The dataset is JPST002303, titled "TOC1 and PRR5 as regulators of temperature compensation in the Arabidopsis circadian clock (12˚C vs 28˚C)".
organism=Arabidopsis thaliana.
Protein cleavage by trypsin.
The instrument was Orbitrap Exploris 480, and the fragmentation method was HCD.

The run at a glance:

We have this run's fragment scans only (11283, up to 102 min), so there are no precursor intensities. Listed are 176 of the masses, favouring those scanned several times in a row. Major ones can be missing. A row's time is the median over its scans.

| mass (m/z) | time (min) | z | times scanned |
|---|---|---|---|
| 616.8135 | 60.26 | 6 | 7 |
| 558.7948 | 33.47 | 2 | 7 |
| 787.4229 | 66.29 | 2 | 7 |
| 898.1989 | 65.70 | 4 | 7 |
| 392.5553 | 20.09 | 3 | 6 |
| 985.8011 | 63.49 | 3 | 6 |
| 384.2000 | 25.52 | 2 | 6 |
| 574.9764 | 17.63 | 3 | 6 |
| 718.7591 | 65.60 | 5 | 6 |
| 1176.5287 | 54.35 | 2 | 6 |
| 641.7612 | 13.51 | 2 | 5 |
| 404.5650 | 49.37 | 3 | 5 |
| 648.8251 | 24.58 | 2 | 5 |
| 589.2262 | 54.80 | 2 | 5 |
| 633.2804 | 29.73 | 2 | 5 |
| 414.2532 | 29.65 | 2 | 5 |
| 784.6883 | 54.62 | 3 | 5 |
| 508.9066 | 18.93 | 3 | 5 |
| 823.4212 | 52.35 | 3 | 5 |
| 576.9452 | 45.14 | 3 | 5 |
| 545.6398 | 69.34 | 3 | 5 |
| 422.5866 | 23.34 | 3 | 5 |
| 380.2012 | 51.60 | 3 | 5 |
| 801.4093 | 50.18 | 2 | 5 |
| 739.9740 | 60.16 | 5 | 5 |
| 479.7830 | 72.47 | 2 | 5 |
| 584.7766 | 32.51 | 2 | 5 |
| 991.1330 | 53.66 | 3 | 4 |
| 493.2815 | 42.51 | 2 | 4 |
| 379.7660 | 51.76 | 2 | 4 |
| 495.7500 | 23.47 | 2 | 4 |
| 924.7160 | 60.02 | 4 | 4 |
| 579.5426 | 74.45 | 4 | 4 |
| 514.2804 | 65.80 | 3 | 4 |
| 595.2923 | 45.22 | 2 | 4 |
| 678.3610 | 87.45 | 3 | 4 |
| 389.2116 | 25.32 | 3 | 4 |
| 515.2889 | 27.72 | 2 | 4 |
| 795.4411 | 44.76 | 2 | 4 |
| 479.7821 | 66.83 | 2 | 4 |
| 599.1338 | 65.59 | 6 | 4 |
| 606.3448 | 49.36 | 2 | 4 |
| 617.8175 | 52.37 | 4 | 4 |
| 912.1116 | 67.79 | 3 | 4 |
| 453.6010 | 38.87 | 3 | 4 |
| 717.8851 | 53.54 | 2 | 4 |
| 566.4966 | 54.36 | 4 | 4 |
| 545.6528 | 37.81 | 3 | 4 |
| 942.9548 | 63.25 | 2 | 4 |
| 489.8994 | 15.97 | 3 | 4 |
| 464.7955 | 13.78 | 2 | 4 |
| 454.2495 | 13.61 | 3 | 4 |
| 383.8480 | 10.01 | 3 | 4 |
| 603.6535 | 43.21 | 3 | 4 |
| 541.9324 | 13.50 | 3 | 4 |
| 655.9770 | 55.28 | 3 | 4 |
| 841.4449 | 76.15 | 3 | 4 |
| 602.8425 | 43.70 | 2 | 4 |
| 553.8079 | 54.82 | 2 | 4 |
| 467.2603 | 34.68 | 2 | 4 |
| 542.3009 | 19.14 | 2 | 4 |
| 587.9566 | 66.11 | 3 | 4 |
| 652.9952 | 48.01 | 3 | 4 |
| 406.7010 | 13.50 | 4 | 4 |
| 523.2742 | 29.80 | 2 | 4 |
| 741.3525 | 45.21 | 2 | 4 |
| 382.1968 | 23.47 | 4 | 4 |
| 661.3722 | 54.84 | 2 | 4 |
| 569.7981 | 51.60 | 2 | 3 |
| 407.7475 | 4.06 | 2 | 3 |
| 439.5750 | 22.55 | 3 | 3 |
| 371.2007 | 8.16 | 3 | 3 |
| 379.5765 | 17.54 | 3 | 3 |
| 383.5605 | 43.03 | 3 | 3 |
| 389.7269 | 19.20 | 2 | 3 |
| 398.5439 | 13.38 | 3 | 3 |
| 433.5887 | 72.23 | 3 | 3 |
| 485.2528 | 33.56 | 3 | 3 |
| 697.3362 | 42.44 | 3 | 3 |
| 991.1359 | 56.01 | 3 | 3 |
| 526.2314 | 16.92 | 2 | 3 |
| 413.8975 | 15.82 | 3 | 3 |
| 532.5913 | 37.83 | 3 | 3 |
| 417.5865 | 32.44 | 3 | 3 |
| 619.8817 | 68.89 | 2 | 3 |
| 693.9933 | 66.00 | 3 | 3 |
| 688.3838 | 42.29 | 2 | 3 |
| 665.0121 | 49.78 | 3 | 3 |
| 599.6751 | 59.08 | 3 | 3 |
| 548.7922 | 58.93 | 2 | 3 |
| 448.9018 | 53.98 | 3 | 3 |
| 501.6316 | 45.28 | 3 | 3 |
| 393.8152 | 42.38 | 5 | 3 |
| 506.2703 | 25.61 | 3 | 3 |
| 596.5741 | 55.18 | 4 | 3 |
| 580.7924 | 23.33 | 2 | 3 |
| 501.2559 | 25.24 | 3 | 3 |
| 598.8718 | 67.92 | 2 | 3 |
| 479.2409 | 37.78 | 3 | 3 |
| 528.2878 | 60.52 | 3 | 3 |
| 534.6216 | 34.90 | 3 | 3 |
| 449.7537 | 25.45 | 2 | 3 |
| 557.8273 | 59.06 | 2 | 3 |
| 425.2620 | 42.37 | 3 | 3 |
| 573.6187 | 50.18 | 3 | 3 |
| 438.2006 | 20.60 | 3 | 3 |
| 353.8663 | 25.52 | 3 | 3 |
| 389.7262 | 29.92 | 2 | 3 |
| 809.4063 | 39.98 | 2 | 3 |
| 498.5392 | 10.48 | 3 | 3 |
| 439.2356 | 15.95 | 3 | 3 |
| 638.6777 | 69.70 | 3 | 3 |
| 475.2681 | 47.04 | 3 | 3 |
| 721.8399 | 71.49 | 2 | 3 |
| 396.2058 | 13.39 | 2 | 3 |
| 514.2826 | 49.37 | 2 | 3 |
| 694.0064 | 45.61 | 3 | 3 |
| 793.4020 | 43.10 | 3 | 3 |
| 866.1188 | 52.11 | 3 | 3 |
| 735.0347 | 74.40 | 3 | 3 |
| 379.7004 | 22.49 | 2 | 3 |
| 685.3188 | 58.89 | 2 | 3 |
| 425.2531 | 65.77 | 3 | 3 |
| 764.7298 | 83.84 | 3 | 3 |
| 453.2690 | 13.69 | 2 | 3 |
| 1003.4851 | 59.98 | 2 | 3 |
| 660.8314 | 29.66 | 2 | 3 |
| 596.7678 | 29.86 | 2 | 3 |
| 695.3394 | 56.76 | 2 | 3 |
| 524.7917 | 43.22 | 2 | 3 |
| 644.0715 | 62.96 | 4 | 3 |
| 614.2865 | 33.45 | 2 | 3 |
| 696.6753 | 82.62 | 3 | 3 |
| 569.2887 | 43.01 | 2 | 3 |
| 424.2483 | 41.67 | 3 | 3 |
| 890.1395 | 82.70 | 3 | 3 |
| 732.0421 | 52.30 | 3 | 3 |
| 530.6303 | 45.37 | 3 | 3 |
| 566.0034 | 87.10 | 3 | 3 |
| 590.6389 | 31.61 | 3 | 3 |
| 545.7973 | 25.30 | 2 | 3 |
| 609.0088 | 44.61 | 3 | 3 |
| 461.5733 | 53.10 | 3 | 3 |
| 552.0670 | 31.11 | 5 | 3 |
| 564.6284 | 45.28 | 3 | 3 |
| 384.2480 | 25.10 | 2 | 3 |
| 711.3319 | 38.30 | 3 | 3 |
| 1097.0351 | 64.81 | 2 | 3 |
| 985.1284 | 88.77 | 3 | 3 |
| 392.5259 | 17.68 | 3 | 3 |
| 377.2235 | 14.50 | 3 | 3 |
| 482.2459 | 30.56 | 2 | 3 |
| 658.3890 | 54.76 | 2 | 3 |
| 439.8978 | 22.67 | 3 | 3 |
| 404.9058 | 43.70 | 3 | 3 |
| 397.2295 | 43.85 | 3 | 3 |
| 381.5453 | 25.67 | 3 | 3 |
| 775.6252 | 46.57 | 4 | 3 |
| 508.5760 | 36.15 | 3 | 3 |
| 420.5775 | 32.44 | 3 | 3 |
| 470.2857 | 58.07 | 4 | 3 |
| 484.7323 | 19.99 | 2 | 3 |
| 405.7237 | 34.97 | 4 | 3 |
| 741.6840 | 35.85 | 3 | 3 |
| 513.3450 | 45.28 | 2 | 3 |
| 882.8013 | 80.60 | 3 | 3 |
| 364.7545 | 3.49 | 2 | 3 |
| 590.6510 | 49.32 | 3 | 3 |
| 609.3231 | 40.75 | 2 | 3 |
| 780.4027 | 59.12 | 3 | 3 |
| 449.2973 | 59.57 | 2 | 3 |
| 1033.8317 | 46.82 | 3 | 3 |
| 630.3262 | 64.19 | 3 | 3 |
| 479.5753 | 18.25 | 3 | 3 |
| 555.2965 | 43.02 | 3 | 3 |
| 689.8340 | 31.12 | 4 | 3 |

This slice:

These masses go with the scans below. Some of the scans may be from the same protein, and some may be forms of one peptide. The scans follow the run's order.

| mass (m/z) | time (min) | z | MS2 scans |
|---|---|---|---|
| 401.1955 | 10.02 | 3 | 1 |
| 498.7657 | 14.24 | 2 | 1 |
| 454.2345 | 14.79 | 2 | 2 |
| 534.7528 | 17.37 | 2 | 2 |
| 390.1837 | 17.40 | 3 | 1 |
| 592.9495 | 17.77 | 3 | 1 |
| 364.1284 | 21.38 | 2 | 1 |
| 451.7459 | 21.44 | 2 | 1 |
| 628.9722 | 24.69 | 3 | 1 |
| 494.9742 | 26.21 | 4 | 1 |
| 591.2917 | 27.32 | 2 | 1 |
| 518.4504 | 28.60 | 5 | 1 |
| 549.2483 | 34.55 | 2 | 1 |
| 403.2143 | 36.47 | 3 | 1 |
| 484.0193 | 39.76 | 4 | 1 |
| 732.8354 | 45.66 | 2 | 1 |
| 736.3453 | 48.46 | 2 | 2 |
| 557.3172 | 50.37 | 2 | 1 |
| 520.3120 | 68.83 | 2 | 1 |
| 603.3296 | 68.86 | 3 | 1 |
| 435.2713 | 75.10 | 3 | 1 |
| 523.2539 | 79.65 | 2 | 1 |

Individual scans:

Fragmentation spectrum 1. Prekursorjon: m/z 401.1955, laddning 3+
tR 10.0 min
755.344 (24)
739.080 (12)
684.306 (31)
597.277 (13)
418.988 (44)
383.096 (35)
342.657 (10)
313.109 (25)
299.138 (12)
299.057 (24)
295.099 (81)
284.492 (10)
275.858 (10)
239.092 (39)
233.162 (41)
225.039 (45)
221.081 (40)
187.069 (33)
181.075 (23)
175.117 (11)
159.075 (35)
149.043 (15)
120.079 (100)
Top hit: FIDAASNGGHGR
Certainty: probable, 90%
Protein: Large ribosomal subunit protein uL3y (ARP2, P22738)
What each peak is:
* 120.079 = immonium F
* 175.117 = y1
* 233.162 = a2
* 299.138 = y6++
* 342.657 = y7++
* 597.277 = y6
* 684.306 = y7
* 755.344 = y8

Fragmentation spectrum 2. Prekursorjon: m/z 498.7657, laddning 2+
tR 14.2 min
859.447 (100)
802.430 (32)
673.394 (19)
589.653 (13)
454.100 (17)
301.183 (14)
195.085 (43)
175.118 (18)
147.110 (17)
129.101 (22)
Top hit: HGETGLLNR
Certainty: secure, 99%
Protein: Paired amphipathic helix protein Sin3-like 2 (SNL2, Q9LFQ3)
What each peak is:
* 175.118 = y1
* 195.085 = b2
* 673.394 = y6
* 802.430 = y7
* 859.447 = y8

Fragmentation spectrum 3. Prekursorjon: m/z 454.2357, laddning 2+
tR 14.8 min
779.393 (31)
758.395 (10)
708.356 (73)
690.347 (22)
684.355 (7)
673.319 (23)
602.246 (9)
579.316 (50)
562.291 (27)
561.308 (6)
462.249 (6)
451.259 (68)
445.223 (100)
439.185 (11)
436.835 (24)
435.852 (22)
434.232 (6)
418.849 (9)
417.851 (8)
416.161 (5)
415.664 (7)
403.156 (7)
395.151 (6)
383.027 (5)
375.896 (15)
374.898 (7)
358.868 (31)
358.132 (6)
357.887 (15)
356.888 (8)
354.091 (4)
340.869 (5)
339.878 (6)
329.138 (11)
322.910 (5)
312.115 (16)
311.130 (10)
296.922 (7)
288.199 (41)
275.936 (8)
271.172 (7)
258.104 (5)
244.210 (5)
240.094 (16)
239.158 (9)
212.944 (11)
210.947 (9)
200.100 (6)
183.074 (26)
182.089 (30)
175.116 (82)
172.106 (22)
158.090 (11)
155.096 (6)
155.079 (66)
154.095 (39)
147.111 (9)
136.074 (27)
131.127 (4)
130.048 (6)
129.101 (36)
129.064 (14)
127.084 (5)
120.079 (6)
Top hit: QAEQYLR
Certainty: secure, 99%
Protein: Proteasome subunit alpha type-2-A (PAB1, O23708) (or a close relative)
What each peak is:
* 136.074 = immonium Y
* 158.090 = y1-NH3
* 172.106 = a2
* 175.116 = y1
* 182.089 = b2-H2O
* 183.074 = b2-NH3
* 200.100 = b2
* 240.094 = internal-EQ-H2O
* 258.104 = internal-EQ
* 271.172 = y2-NH3
* 288.199 = y2
* 311.130 = b3-H2O
* 312.115 = b3-NH3
* 329.138 = b3
* 434.232 = y3-NH3
* 439.185 = b4-H2O
* 445.223 = precursor-H2O++
* 451.259 = y3
* 561.308 = y4-H2O
* 562.291 = y4-NH3
* 579.316 = y4
* 602.246 = b5-H2O
* 690.347 = y5-H2O
* 708.356 = y5
* 779.393 = y6

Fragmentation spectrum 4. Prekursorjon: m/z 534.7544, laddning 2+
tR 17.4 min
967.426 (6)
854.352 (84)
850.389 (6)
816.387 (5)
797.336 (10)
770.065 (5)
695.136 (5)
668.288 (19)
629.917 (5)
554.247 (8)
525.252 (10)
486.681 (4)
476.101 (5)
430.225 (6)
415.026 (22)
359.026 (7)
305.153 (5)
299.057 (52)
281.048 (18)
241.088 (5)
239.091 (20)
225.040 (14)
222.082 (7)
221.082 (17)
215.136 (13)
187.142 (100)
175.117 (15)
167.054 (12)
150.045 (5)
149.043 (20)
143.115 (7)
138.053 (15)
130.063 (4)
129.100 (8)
Top hit: TLGENYSER
Certainty: probable, 90%
Protein: Prohibitin-2, mitochondrial (PHB2, Q9ZNT7)
What each peak is:
* 175.117 = y1
* 187.142 = a2
* 215.136 = b2
* 554.247 = y4
* 668.288 = y5
* 797.336 = y6
* 854.352 = y7
* 967.426 = y8

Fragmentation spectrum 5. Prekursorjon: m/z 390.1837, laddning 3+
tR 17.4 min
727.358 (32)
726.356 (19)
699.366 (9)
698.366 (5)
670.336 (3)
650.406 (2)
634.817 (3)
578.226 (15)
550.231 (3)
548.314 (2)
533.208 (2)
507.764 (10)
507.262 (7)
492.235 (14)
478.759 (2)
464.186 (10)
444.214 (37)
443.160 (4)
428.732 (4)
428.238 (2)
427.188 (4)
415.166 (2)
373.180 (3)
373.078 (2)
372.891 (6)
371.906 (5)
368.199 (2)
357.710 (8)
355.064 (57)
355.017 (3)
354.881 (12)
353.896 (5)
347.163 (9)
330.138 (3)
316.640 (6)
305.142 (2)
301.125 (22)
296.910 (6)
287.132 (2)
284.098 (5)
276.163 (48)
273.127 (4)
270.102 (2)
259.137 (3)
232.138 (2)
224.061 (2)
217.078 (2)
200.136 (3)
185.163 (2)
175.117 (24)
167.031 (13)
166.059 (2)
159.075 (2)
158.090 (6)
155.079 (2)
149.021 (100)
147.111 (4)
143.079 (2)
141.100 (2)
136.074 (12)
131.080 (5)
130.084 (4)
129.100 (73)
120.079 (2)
Top hit: YHYNVTDTR
Certainty: secure, 99%
Protein: non-specific serine/threonine protein kinase (AT9943_LOCUS7689, A0A7G2EDA2)
What each peak is:
* 136.074 = immonium Y
* 158.090 = y1-NH3
* 175.117 = y1
* 259.137 = y2-NH3
* 273.127 = a2
* 276.163 = y2
* 301.125 = b2
* 373.180 = y3-H2O
* 415.166 = internal-HYN
* 464.186 = b3
* 492.235 = y4
* 550.231 = a4
* 578.226 = b4

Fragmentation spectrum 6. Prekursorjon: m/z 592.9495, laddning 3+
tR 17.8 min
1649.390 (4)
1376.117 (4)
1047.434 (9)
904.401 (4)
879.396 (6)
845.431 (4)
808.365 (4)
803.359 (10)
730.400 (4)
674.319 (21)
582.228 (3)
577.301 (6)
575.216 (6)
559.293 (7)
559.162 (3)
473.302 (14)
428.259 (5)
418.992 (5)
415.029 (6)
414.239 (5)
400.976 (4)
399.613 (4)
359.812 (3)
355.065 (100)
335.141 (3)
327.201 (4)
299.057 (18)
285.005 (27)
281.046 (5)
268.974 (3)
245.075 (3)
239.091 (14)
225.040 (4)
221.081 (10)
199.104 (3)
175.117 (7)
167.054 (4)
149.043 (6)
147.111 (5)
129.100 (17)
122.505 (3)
Top hit: GRLTMDEEDEQPTKK
Certainty: secure, 99%
Protein: non-specific serine/threonine protein kinase (AT9943_LOCUS7689, A0A7G2EDA2)
What each peak is:
* 129.100 = y1-H2O
* 147.111 = y1
* 327.201 = internal-PTK
* 428.259 = b4
* 473.302 = y4
* 559.293 = b5
* 674.319 = b6
* 730.400 = y6
* 803.359 = b7
* 845.431 = y7
* 1047.434 = b9

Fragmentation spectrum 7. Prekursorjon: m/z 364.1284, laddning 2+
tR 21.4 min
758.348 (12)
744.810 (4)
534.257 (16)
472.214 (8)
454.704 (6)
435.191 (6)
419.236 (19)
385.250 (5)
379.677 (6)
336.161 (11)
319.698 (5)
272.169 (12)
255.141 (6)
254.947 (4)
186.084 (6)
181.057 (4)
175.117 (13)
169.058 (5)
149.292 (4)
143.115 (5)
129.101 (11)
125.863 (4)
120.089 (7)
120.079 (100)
Top hit: no peptide assigned

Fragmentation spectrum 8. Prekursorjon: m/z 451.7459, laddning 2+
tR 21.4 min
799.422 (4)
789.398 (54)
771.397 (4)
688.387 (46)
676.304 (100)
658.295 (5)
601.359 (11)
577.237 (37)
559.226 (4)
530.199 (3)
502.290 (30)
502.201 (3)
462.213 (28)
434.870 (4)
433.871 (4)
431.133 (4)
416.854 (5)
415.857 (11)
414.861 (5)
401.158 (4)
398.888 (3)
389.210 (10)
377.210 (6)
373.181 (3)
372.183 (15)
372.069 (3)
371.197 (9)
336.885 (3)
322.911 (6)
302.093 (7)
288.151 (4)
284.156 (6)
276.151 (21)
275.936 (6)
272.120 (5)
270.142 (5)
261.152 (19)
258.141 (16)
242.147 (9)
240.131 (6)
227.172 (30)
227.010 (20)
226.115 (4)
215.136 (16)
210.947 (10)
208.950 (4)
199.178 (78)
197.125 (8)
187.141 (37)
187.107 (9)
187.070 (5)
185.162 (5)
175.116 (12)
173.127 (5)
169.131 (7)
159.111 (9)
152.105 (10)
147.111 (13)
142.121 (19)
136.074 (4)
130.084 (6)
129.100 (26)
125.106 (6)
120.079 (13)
Top hit: ILVDGEEK
Certainty: secure, 99%
Protein: Calnexin homolog 1 (CNX1, P29402) (or a close relative)
What each peak is:
* 129.100 = y1-H2O
* 130.084 = y1-NH3
* 147.111 = y1
* 187.070 = internal-GE
* 199.178 = a2
* 227.172 = b2
* 258.141 = y2-H2O
* 272.120 = internal-VDG
* 276.151 = y2
* 302.093 = internal-DGE
* 401.158 = internal-VDGE
* 431.133 = internal-DGEE
* 462.213 = y4
* 559.226 = y5-H2O
* 577.237 = y5
* 658.295 = y6-H2O
* 676.304 = y6

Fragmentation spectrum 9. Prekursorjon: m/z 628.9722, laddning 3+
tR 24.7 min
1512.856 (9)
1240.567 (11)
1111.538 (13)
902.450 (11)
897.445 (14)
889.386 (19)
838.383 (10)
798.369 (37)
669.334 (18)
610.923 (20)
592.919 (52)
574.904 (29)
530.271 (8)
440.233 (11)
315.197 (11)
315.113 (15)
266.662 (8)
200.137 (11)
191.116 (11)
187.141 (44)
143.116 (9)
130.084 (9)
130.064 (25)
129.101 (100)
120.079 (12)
Top hit: AKGSDSVEDVVETQHQR
Certainty: probable, 90%
Protein: Paired amphipathic helix protein Sin3-like 2 (SNL2, Q9LFQ3)
What each peak is:
* 120.079 = b3-H2O++
* 200.137 = b2
* 440.233 = y3
* 669.334 = y5
* 798.369 = y6
* 889.386 = b9
* 897.445 = y7
* 1111.538 = y9
* 1240.567 = y10

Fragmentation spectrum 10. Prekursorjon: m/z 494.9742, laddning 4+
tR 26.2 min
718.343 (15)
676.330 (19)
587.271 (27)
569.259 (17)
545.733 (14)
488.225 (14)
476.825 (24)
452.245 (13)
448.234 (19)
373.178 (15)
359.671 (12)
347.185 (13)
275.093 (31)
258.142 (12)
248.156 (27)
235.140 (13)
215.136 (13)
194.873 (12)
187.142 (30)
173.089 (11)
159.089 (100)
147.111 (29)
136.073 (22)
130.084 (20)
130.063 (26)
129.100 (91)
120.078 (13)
Top hit: GGKGGTEWNDGAEHEGFTK
Certainty: probable, 90%
Protein: Jacalin-related lectin 16 (JAL16, O80735)
What each peak is:
* 120.078 = immonium F
* 129.100 = y1-H2O
* 130.084 = y1-NH3
* 147.111 = y1
* 159.089 = immonium W
* 248.156 = y2
* 359.671 = y6++
* 452.245 = y4
* 488.225 = y9++
* 545.733 = y10++
* 569.259 = b7-H2O
* 587.271 = b7
* 718.343 = y6

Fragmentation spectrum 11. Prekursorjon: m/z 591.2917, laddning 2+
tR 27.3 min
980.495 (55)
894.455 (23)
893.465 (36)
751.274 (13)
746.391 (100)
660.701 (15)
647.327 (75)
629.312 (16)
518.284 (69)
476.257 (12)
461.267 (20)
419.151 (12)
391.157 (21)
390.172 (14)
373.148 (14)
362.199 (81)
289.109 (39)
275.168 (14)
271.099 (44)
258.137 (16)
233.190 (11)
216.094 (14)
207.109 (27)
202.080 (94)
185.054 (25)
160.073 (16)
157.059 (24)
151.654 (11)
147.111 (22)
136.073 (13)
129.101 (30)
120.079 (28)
Top hit: SNSFVEGVSQK
Certainty: secure, 99%
Protein: V-type proton ATPase subunit C (VHA-C, Q9SDS7)
What each peak is:
* 120.079 = immonium F
* 129.101 = y1-H2O
* 147.111 = y1
* 185.054 = b2-NH3
* 202.080 = b2
* 216.094 = internal-SQ
* 258.137 = y2-NH3
* 271.099 = b3-H2O
* 275.168 = y2
* 289.109 = b3
* 362.199 = y3
* 419.151 = b4-NH3
* 461.267 = y4
* 518.284 = y5
* 629.312 = y6-H2O
* 647.327 = y6
* 746.391 = y7
* 893.465 = y8
* 980.495 = y9

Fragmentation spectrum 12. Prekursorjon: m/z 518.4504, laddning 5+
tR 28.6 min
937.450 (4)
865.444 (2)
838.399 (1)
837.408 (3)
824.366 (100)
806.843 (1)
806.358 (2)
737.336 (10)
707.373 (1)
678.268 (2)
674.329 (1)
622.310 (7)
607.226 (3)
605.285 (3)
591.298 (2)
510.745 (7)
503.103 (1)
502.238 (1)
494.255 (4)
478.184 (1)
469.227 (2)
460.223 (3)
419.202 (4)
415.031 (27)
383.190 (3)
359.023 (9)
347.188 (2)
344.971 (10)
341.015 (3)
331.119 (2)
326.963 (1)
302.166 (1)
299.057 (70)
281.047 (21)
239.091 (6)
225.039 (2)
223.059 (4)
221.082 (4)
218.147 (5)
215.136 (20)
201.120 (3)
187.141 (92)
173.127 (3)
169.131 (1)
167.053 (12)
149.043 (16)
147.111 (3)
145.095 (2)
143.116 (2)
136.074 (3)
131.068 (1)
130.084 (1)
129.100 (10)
Top hit: unidentified

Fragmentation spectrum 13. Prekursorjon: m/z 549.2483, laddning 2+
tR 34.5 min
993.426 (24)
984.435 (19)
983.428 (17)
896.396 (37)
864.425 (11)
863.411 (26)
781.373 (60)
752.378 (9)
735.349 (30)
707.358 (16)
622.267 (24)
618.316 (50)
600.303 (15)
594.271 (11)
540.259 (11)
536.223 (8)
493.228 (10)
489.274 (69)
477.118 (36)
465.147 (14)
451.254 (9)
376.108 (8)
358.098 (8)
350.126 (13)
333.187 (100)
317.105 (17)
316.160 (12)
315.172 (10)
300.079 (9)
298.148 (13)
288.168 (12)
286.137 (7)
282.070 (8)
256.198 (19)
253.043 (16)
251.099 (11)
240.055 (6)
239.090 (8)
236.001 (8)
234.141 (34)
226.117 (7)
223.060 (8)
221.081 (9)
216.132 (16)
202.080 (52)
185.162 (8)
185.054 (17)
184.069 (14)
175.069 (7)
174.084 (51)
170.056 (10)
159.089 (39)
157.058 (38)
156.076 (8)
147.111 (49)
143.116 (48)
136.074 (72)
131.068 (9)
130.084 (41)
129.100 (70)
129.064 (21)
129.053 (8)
Top hit: NSDYEGVWK
Certainty: secure, 99%
Protein: Calnexin homolog 1 (CNX1, P29402)
What each peak is:
* 129.100 = y1-H2O
* 130.084 = y1-NH3
* 136.074 = immonium Y
* 147.111 = y1
* 159.089 = immonium W
* 174.084 = a2
* 184.069 = b2-H2O
* 185.054 = b2-NH3
* 202.080 = b2
* 286.137 = internal-EGV
* 300.079 = b3-NH3
* 316.160 = y2-NH3
* 317.105 = b3
* 333.187 = y2
* 489.274 = y4
* 600.303 = y5-H2O
* 618.316 = y5
* 781.373 = y6
* 896.396 = y7
* 983.428 = y8
* 984.435 = y8 iso1

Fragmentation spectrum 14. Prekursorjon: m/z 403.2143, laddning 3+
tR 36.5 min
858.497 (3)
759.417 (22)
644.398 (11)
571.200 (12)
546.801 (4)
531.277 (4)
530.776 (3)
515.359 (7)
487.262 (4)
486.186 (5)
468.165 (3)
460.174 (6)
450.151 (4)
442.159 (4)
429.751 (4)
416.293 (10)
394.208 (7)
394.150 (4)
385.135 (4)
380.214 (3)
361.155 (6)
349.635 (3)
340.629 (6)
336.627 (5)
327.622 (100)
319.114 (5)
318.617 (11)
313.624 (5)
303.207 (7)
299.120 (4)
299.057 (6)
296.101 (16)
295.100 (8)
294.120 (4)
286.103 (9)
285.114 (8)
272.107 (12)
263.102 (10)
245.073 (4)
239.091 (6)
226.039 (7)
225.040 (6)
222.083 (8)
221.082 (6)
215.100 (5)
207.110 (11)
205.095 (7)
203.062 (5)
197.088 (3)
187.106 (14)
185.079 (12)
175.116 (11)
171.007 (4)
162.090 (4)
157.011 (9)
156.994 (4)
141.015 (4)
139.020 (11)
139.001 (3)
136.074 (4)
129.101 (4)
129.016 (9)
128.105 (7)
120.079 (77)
Top hit: FSDVDEVIKR
Certainty: secure, 99%
Protein: Aldehyde dehydrogenase family 2 member B4, mitochondrial (ALDH2B4, Q9SU63)
What each peak is:
* 120.079 = immonium F
* 175.116 = y1
* 207.110 = a2
* 303.207 = y2
* 380.214 = y6++
* 416.293 = y3
* 429.751 = y7++
* 487.262 = y8++
* 515.359 = y4
* 530.776 = y9++
* 531.277 = y9++ iso1
* 644.398 = y5
* 759.417 = y6
* 858.497 = y7

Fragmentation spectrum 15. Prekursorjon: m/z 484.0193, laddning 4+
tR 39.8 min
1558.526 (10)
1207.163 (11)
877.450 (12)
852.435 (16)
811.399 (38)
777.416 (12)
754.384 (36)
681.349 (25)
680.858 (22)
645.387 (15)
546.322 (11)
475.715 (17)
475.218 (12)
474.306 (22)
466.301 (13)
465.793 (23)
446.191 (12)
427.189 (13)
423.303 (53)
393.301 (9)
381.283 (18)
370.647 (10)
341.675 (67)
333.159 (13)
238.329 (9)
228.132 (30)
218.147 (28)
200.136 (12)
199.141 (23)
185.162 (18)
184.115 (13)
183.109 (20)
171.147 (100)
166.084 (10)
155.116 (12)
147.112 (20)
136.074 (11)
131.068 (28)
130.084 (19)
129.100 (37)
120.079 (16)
Top hit: VVLNFSGRGDKDVQTVAK
Certainty: probable, 90%
Protein: Tryptophan synthase beta chain 1, chloroplastic (TSB1, P14671)
What each peak is:
* 120.079 = immonium F
* 129.100 = y1-H2O
* 130.084 = y1-NH3
* 147.112 = y1
* 171.147 = a2
* 199.141 = b2
* 200.136 = y2-H2O
* 218.147 = y2
* 546.322 = y5
* 645.387 = y6
* 680.858 = y13++
* 754.384 = y14++
* 811.399 = y15++

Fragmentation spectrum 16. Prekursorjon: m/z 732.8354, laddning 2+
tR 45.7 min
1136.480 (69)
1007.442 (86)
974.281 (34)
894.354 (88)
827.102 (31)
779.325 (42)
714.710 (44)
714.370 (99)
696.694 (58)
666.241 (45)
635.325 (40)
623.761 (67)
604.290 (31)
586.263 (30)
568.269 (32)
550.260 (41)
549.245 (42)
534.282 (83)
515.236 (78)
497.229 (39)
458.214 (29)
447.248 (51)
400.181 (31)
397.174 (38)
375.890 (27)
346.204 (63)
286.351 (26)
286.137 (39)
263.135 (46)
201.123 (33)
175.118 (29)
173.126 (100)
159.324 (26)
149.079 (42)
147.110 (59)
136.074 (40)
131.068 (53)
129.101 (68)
Top hit: SIQELDLSDC(+57.02)ER
Certainty: secure, 99%
Protein: Paired amphipathic helix protein Sin3-like 2 (SNL2, Q9LFQ3)
What each peak is:
* 173.126 = a2
* 175.118 = y1
* 201.123 = b2
* 458.214 = b4
* 623.761 = y10-H2O++
* 666.241 = y5
* 779.325 = y6
* 894.354 = y7
* 1007.442 = y8
* 1136.480 = y9

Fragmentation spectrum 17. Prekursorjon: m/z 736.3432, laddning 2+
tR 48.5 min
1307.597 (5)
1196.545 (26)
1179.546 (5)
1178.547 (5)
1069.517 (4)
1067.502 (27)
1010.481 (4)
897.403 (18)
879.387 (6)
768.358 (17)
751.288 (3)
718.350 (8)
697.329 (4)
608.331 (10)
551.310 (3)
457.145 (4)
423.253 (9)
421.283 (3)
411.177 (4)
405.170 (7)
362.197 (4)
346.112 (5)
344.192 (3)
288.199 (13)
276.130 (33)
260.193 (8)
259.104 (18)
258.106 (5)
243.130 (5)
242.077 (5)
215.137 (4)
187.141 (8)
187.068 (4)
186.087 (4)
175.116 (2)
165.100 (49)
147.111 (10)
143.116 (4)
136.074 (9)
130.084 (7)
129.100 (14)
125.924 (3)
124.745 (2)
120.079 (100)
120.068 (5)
Top hit: FQEGLEC(+57.02)GGAYLK
Certainty: probable, 90%
Protein: Calnexin homolog 1 (CNX1, P29402) (or a close relative)
What each peak is:
* 120.079 = immonium F
* 129.100 = y1-H2O
* 130.084 = y1-NH3
* 136.074 = immonium Y
* 147.111 = y1
* 187.068 = internal-EG
* 215.137 = internal-LE-CO
* 243.130 = internal-LE
* 258.106 = internal-QE
* 259.104 = b2-NH3
* 260.193 = y2
* 276.130 = b2
* 346.112 = internal-C(+57.02)GGA
* 405.170 = b3
* 423.253 = y3
* 551.310 = y5
* 608.331 = y6
* 768.358 = y7
* 879.387 = y8-H2O
* 897.403 = y8
* 1010.481 = y9
* 1067.502 = y10
* 1196.545 = y11

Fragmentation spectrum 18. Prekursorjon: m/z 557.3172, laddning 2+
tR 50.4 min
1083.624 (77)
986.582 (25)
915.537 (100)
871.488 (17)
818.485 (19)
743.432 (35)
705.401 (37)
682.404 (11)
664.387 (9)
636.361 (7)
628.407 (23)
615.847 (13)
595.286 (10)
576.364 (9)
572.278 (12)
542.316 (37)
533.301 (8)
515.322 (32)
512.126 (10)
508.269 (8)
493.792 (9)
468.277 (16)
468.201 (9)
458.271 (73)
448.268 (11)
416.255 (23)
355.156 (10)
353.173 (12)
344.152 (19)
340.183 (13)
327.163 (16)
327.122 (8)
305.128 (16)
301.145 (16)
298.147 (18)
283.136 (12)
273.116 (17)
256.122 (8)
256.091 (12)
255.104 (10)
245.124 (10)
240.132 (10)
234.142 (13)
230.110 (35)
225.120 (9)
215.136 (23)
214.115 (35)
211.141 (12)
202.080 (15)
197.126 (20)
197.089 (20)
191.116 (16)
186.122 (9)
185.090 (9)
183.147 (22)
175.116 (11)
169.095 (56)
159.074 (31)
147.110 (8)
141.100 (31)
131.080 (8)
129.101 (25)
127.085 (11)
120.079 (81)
Top hit: ELQDIVLQR
Certainty: probable, 90%
Protein: Paired amphipathic helix protein Sin3-like 2 (SNL2, Q9LFQ3)
What each peak is:
* 175.116 = y1
* 215.136 = a2
* 225.120 = b2-H2O
* 353.173 = b3-H2O
* 416.255 = y3
* 468.201 = b4-H2O
* 515.322 = y4
* 628.407 = y5
* 743.432 = y6
* 871.488 = y7

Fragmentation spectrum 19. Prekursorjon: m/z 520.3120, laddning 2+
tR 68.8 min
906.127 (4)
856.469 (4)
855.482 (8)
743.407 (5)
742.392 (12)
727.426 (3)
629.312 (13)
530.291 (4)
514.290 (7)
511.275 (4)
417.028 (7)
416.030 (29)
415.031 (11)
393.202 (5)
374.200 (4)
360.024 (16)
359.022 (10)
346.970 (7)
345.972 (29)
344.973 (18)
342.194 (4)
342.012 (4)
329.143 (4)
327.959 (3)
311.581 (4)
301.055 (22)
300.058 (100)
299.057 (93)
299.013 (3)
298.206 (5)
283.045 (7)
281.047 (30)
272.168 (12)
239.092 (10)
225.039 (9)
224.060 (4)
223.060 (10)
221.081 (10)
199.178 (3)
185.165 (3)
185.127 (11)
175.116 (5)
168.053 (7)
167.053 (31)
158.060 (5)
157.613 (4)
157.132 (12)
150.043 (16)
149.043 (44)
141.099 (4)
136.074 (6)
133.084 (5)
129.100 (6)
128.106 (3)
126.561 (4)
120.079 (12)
Top hit: ALLIDLEPR
Certainty: probable, 90%
Protein: Tubulin gamma-2 chain (TUBG2, P38558) (or a close relative)
What each peak is:
* 157.132 = a2
* 175.116 = y1
* 185.127 = b2
* 272.168 = y2
* 298.206 = b3
* 514.290 = y4
* 629.312 = y5
* 742.392 = y6
* 855.482 = y7

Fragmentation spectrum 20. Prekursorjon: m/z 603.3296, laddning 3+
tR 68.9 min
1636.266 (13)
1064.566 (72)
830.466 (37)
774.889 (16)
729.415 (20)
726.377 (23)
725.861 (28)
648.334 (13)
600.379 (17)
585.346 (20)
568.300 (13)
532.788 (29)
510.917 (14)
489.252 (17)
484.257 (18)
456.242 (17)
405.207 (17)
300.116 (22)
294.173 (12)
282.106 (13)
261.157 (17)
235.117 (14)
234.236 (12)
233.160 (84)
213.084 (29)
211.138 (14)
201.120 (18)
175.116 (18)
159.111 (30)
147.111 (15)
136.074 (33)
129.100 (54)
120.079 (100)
Top hit: FLPDSLAPHTEAQLLR
Certainty: probable, 90%
Protein: Paired amphipathic helix protein Sin3-like 2 (SNL2, Q9LFQ3)
What each peak is:
* 120.079 = immonium F
* 175.116 = y1
* 201.120 = internal-SL
* 213.084 = internal-PD
* 233.160 = a2
* 235.117 = internal-PH
* 261.157 = b2
* 282.106 = internal-PDS-H2O
* 300.116 = internal-PDS
* 484.257 = y8++
* 532.788 = y9++
* 568.300 = y10++
* 600.379 = y5
* 725.861 = y13++
* 726.377 = b7-H2O
* 729.415 = y6
* 830.466 = y7
* 1064.566 = y9

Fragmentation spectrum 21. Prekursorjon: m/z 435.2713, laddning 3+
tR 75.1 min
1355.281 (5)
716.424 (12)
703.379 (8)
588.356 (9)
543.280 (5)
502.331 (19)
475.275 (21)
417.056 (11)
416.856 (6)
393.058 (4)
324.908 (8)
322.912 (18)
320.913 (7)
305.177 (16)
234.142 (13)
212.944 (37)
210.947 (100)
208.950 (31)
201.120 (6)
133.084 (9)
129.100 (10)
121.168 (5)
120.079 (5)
Top hit: KLFLVDLGLASK
Certainty: probable, 90%
Protein: non-specific serine/threonine protein kinase (AT9943_LOCUS7689, A0A7G2EDA2)
What each peak is:
* 120.079 = immonium F
* 129.100 = y1-H2O
* 201.120 = y4-NH3++
* 234.142 = y2
* 305.177 = y3
* 502.331 = b4
* 716.424 = b6

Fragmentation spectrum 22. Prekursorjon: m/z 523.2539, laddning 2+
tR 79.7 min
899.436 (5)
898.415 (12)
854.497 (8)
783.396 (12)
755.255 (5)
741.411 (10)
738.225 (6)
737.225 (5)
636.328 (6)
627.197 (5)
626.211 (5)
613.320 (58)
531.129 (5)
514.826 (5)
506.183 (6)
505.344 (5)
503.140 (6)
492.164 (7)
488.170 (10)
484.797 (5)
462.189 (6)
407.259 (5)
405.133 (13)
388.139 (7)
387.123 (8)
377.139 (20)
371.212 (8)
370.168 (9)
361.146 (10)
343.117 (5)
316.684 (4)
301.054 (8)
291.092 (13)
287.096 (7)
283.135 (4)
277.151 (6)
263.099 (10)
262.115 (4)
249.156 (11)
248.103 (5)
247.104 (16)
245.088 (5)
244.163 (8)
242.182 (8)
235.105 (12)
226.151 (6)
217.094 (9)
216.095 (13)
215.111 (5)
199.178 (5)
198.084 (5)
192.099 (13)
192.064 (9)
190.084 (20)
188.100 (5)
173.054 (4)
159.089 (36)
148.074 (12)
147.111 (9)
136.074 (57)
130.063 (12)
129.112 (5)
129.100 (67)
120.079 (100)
Top hit: FDFNDFLK
Certainty: secure, 99%
Protein: Signal recognition particle subunit SRP54, chloroplastic (FFC, P37107)
What each peak is:
* 120.079 = immonium F
* 129.100 = y1-H2O
* 147.111 = y1
* 235.105 = a2
* 242.182 = y2-H2O
* 245.088 = b2-H2O
* 263.099 = b2
* 377.139 = internal-DFN
* 407.259 = y3
* 492.164 = internal-DFND
* 636.328 = y5
* 783.396 = y6
* 898.415 = y7

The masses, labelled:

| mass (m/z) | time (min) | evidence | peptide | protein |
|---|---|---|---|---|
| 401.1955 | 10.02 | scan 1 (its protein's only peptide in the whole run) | FIDAASNGGHGR | ARP2 (rests on one peptide) |
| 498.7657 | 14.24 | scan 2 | HGETGLLNR | SNL2 |
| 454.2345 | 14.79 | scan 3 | QAEQYLR | PAB1 (or a close relative) |
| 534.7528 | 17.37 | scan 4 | TLGENYSER | PHB2 |
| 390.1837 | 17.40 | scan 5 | YHYNVTDTR | non-specific serine/threonine protein kinase (A0A7G2EDA2) |
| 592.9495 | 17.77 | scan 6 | GRLTMDEEDEQPTKK | non-specific serine/threonine protein kinase (A0A7G2EDA2) |
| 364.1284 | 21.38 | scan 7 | not assigned | - |
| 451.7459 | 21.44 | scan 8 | ILVDGEEK | CNX1 (or a close relative) |
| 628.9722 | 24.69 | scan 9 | AKGSDSVEDVVETQHQR | SNL2 |
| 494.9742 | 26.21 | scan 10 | GGKGGTEWNDGAEHEGFTK | JAL16 |
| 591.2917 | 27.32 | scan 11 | SNSFVEGVSQK | VHA-C |
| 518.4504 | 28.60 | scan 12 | not assigned | - |
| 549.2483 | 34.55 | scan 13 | NSDYEGVWK | CNX1 |
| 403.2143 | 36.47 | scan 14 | FSDVDEVIKR | ALDH2B4 |
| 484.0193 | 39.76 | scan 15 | VVLNFSGRGDKDVQTVAK | TSB1 |
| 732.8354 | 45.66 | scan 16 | SIQELDLSDC(+57.02)ER | SNL2 |
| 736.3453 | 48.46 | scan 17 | FQEGLEC(+57.02)GGAYLK | CNX1 (or a close relative) |
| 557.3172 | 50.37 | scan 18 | ELQDIVLQR | SNL2 |
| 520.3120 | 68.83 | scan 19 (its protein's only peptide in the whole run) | ALLIDLEPR | TUBG2 (or a close relative) (rests on one peptide) |
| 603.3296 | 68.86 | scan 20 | FLPDSLAPHTEAQLLR | SNL2 |
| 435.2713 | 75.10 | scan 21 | KLFLVDLGLASK | non-specific serine/threonine protein kinase (A0A7G2EDA2) |
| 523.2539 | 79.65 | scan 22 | FDFNDFLK | FFC |

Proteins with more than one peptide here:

- Scans 2, 9, 16, 18 and 20: 5 peptides of Paired amphipathic helix protein Sin3-like 2 (SNL2, Q9LFQ3). These scans cover residues 196-211, 454-465, 742-758, 796-804 and 1278-1286 of its 1367 residues.
- Scans 5, 6 and 21: 3 peptides of non-specific serine/threonine protein kinase (AT9943_LOCUS7689, A0A7G2EDA2). These scans cover residues 301-312, 458-472 and 496-504 of its 718 residues.
- Scans 8, 13 and 17: 3 peptides of Calnexin homolog 1 (CNX1, P29402). These scans cover residues 48-56, 102-114 and 195-202 of its 530 residues. 2 of the peptides could also come from a close relative.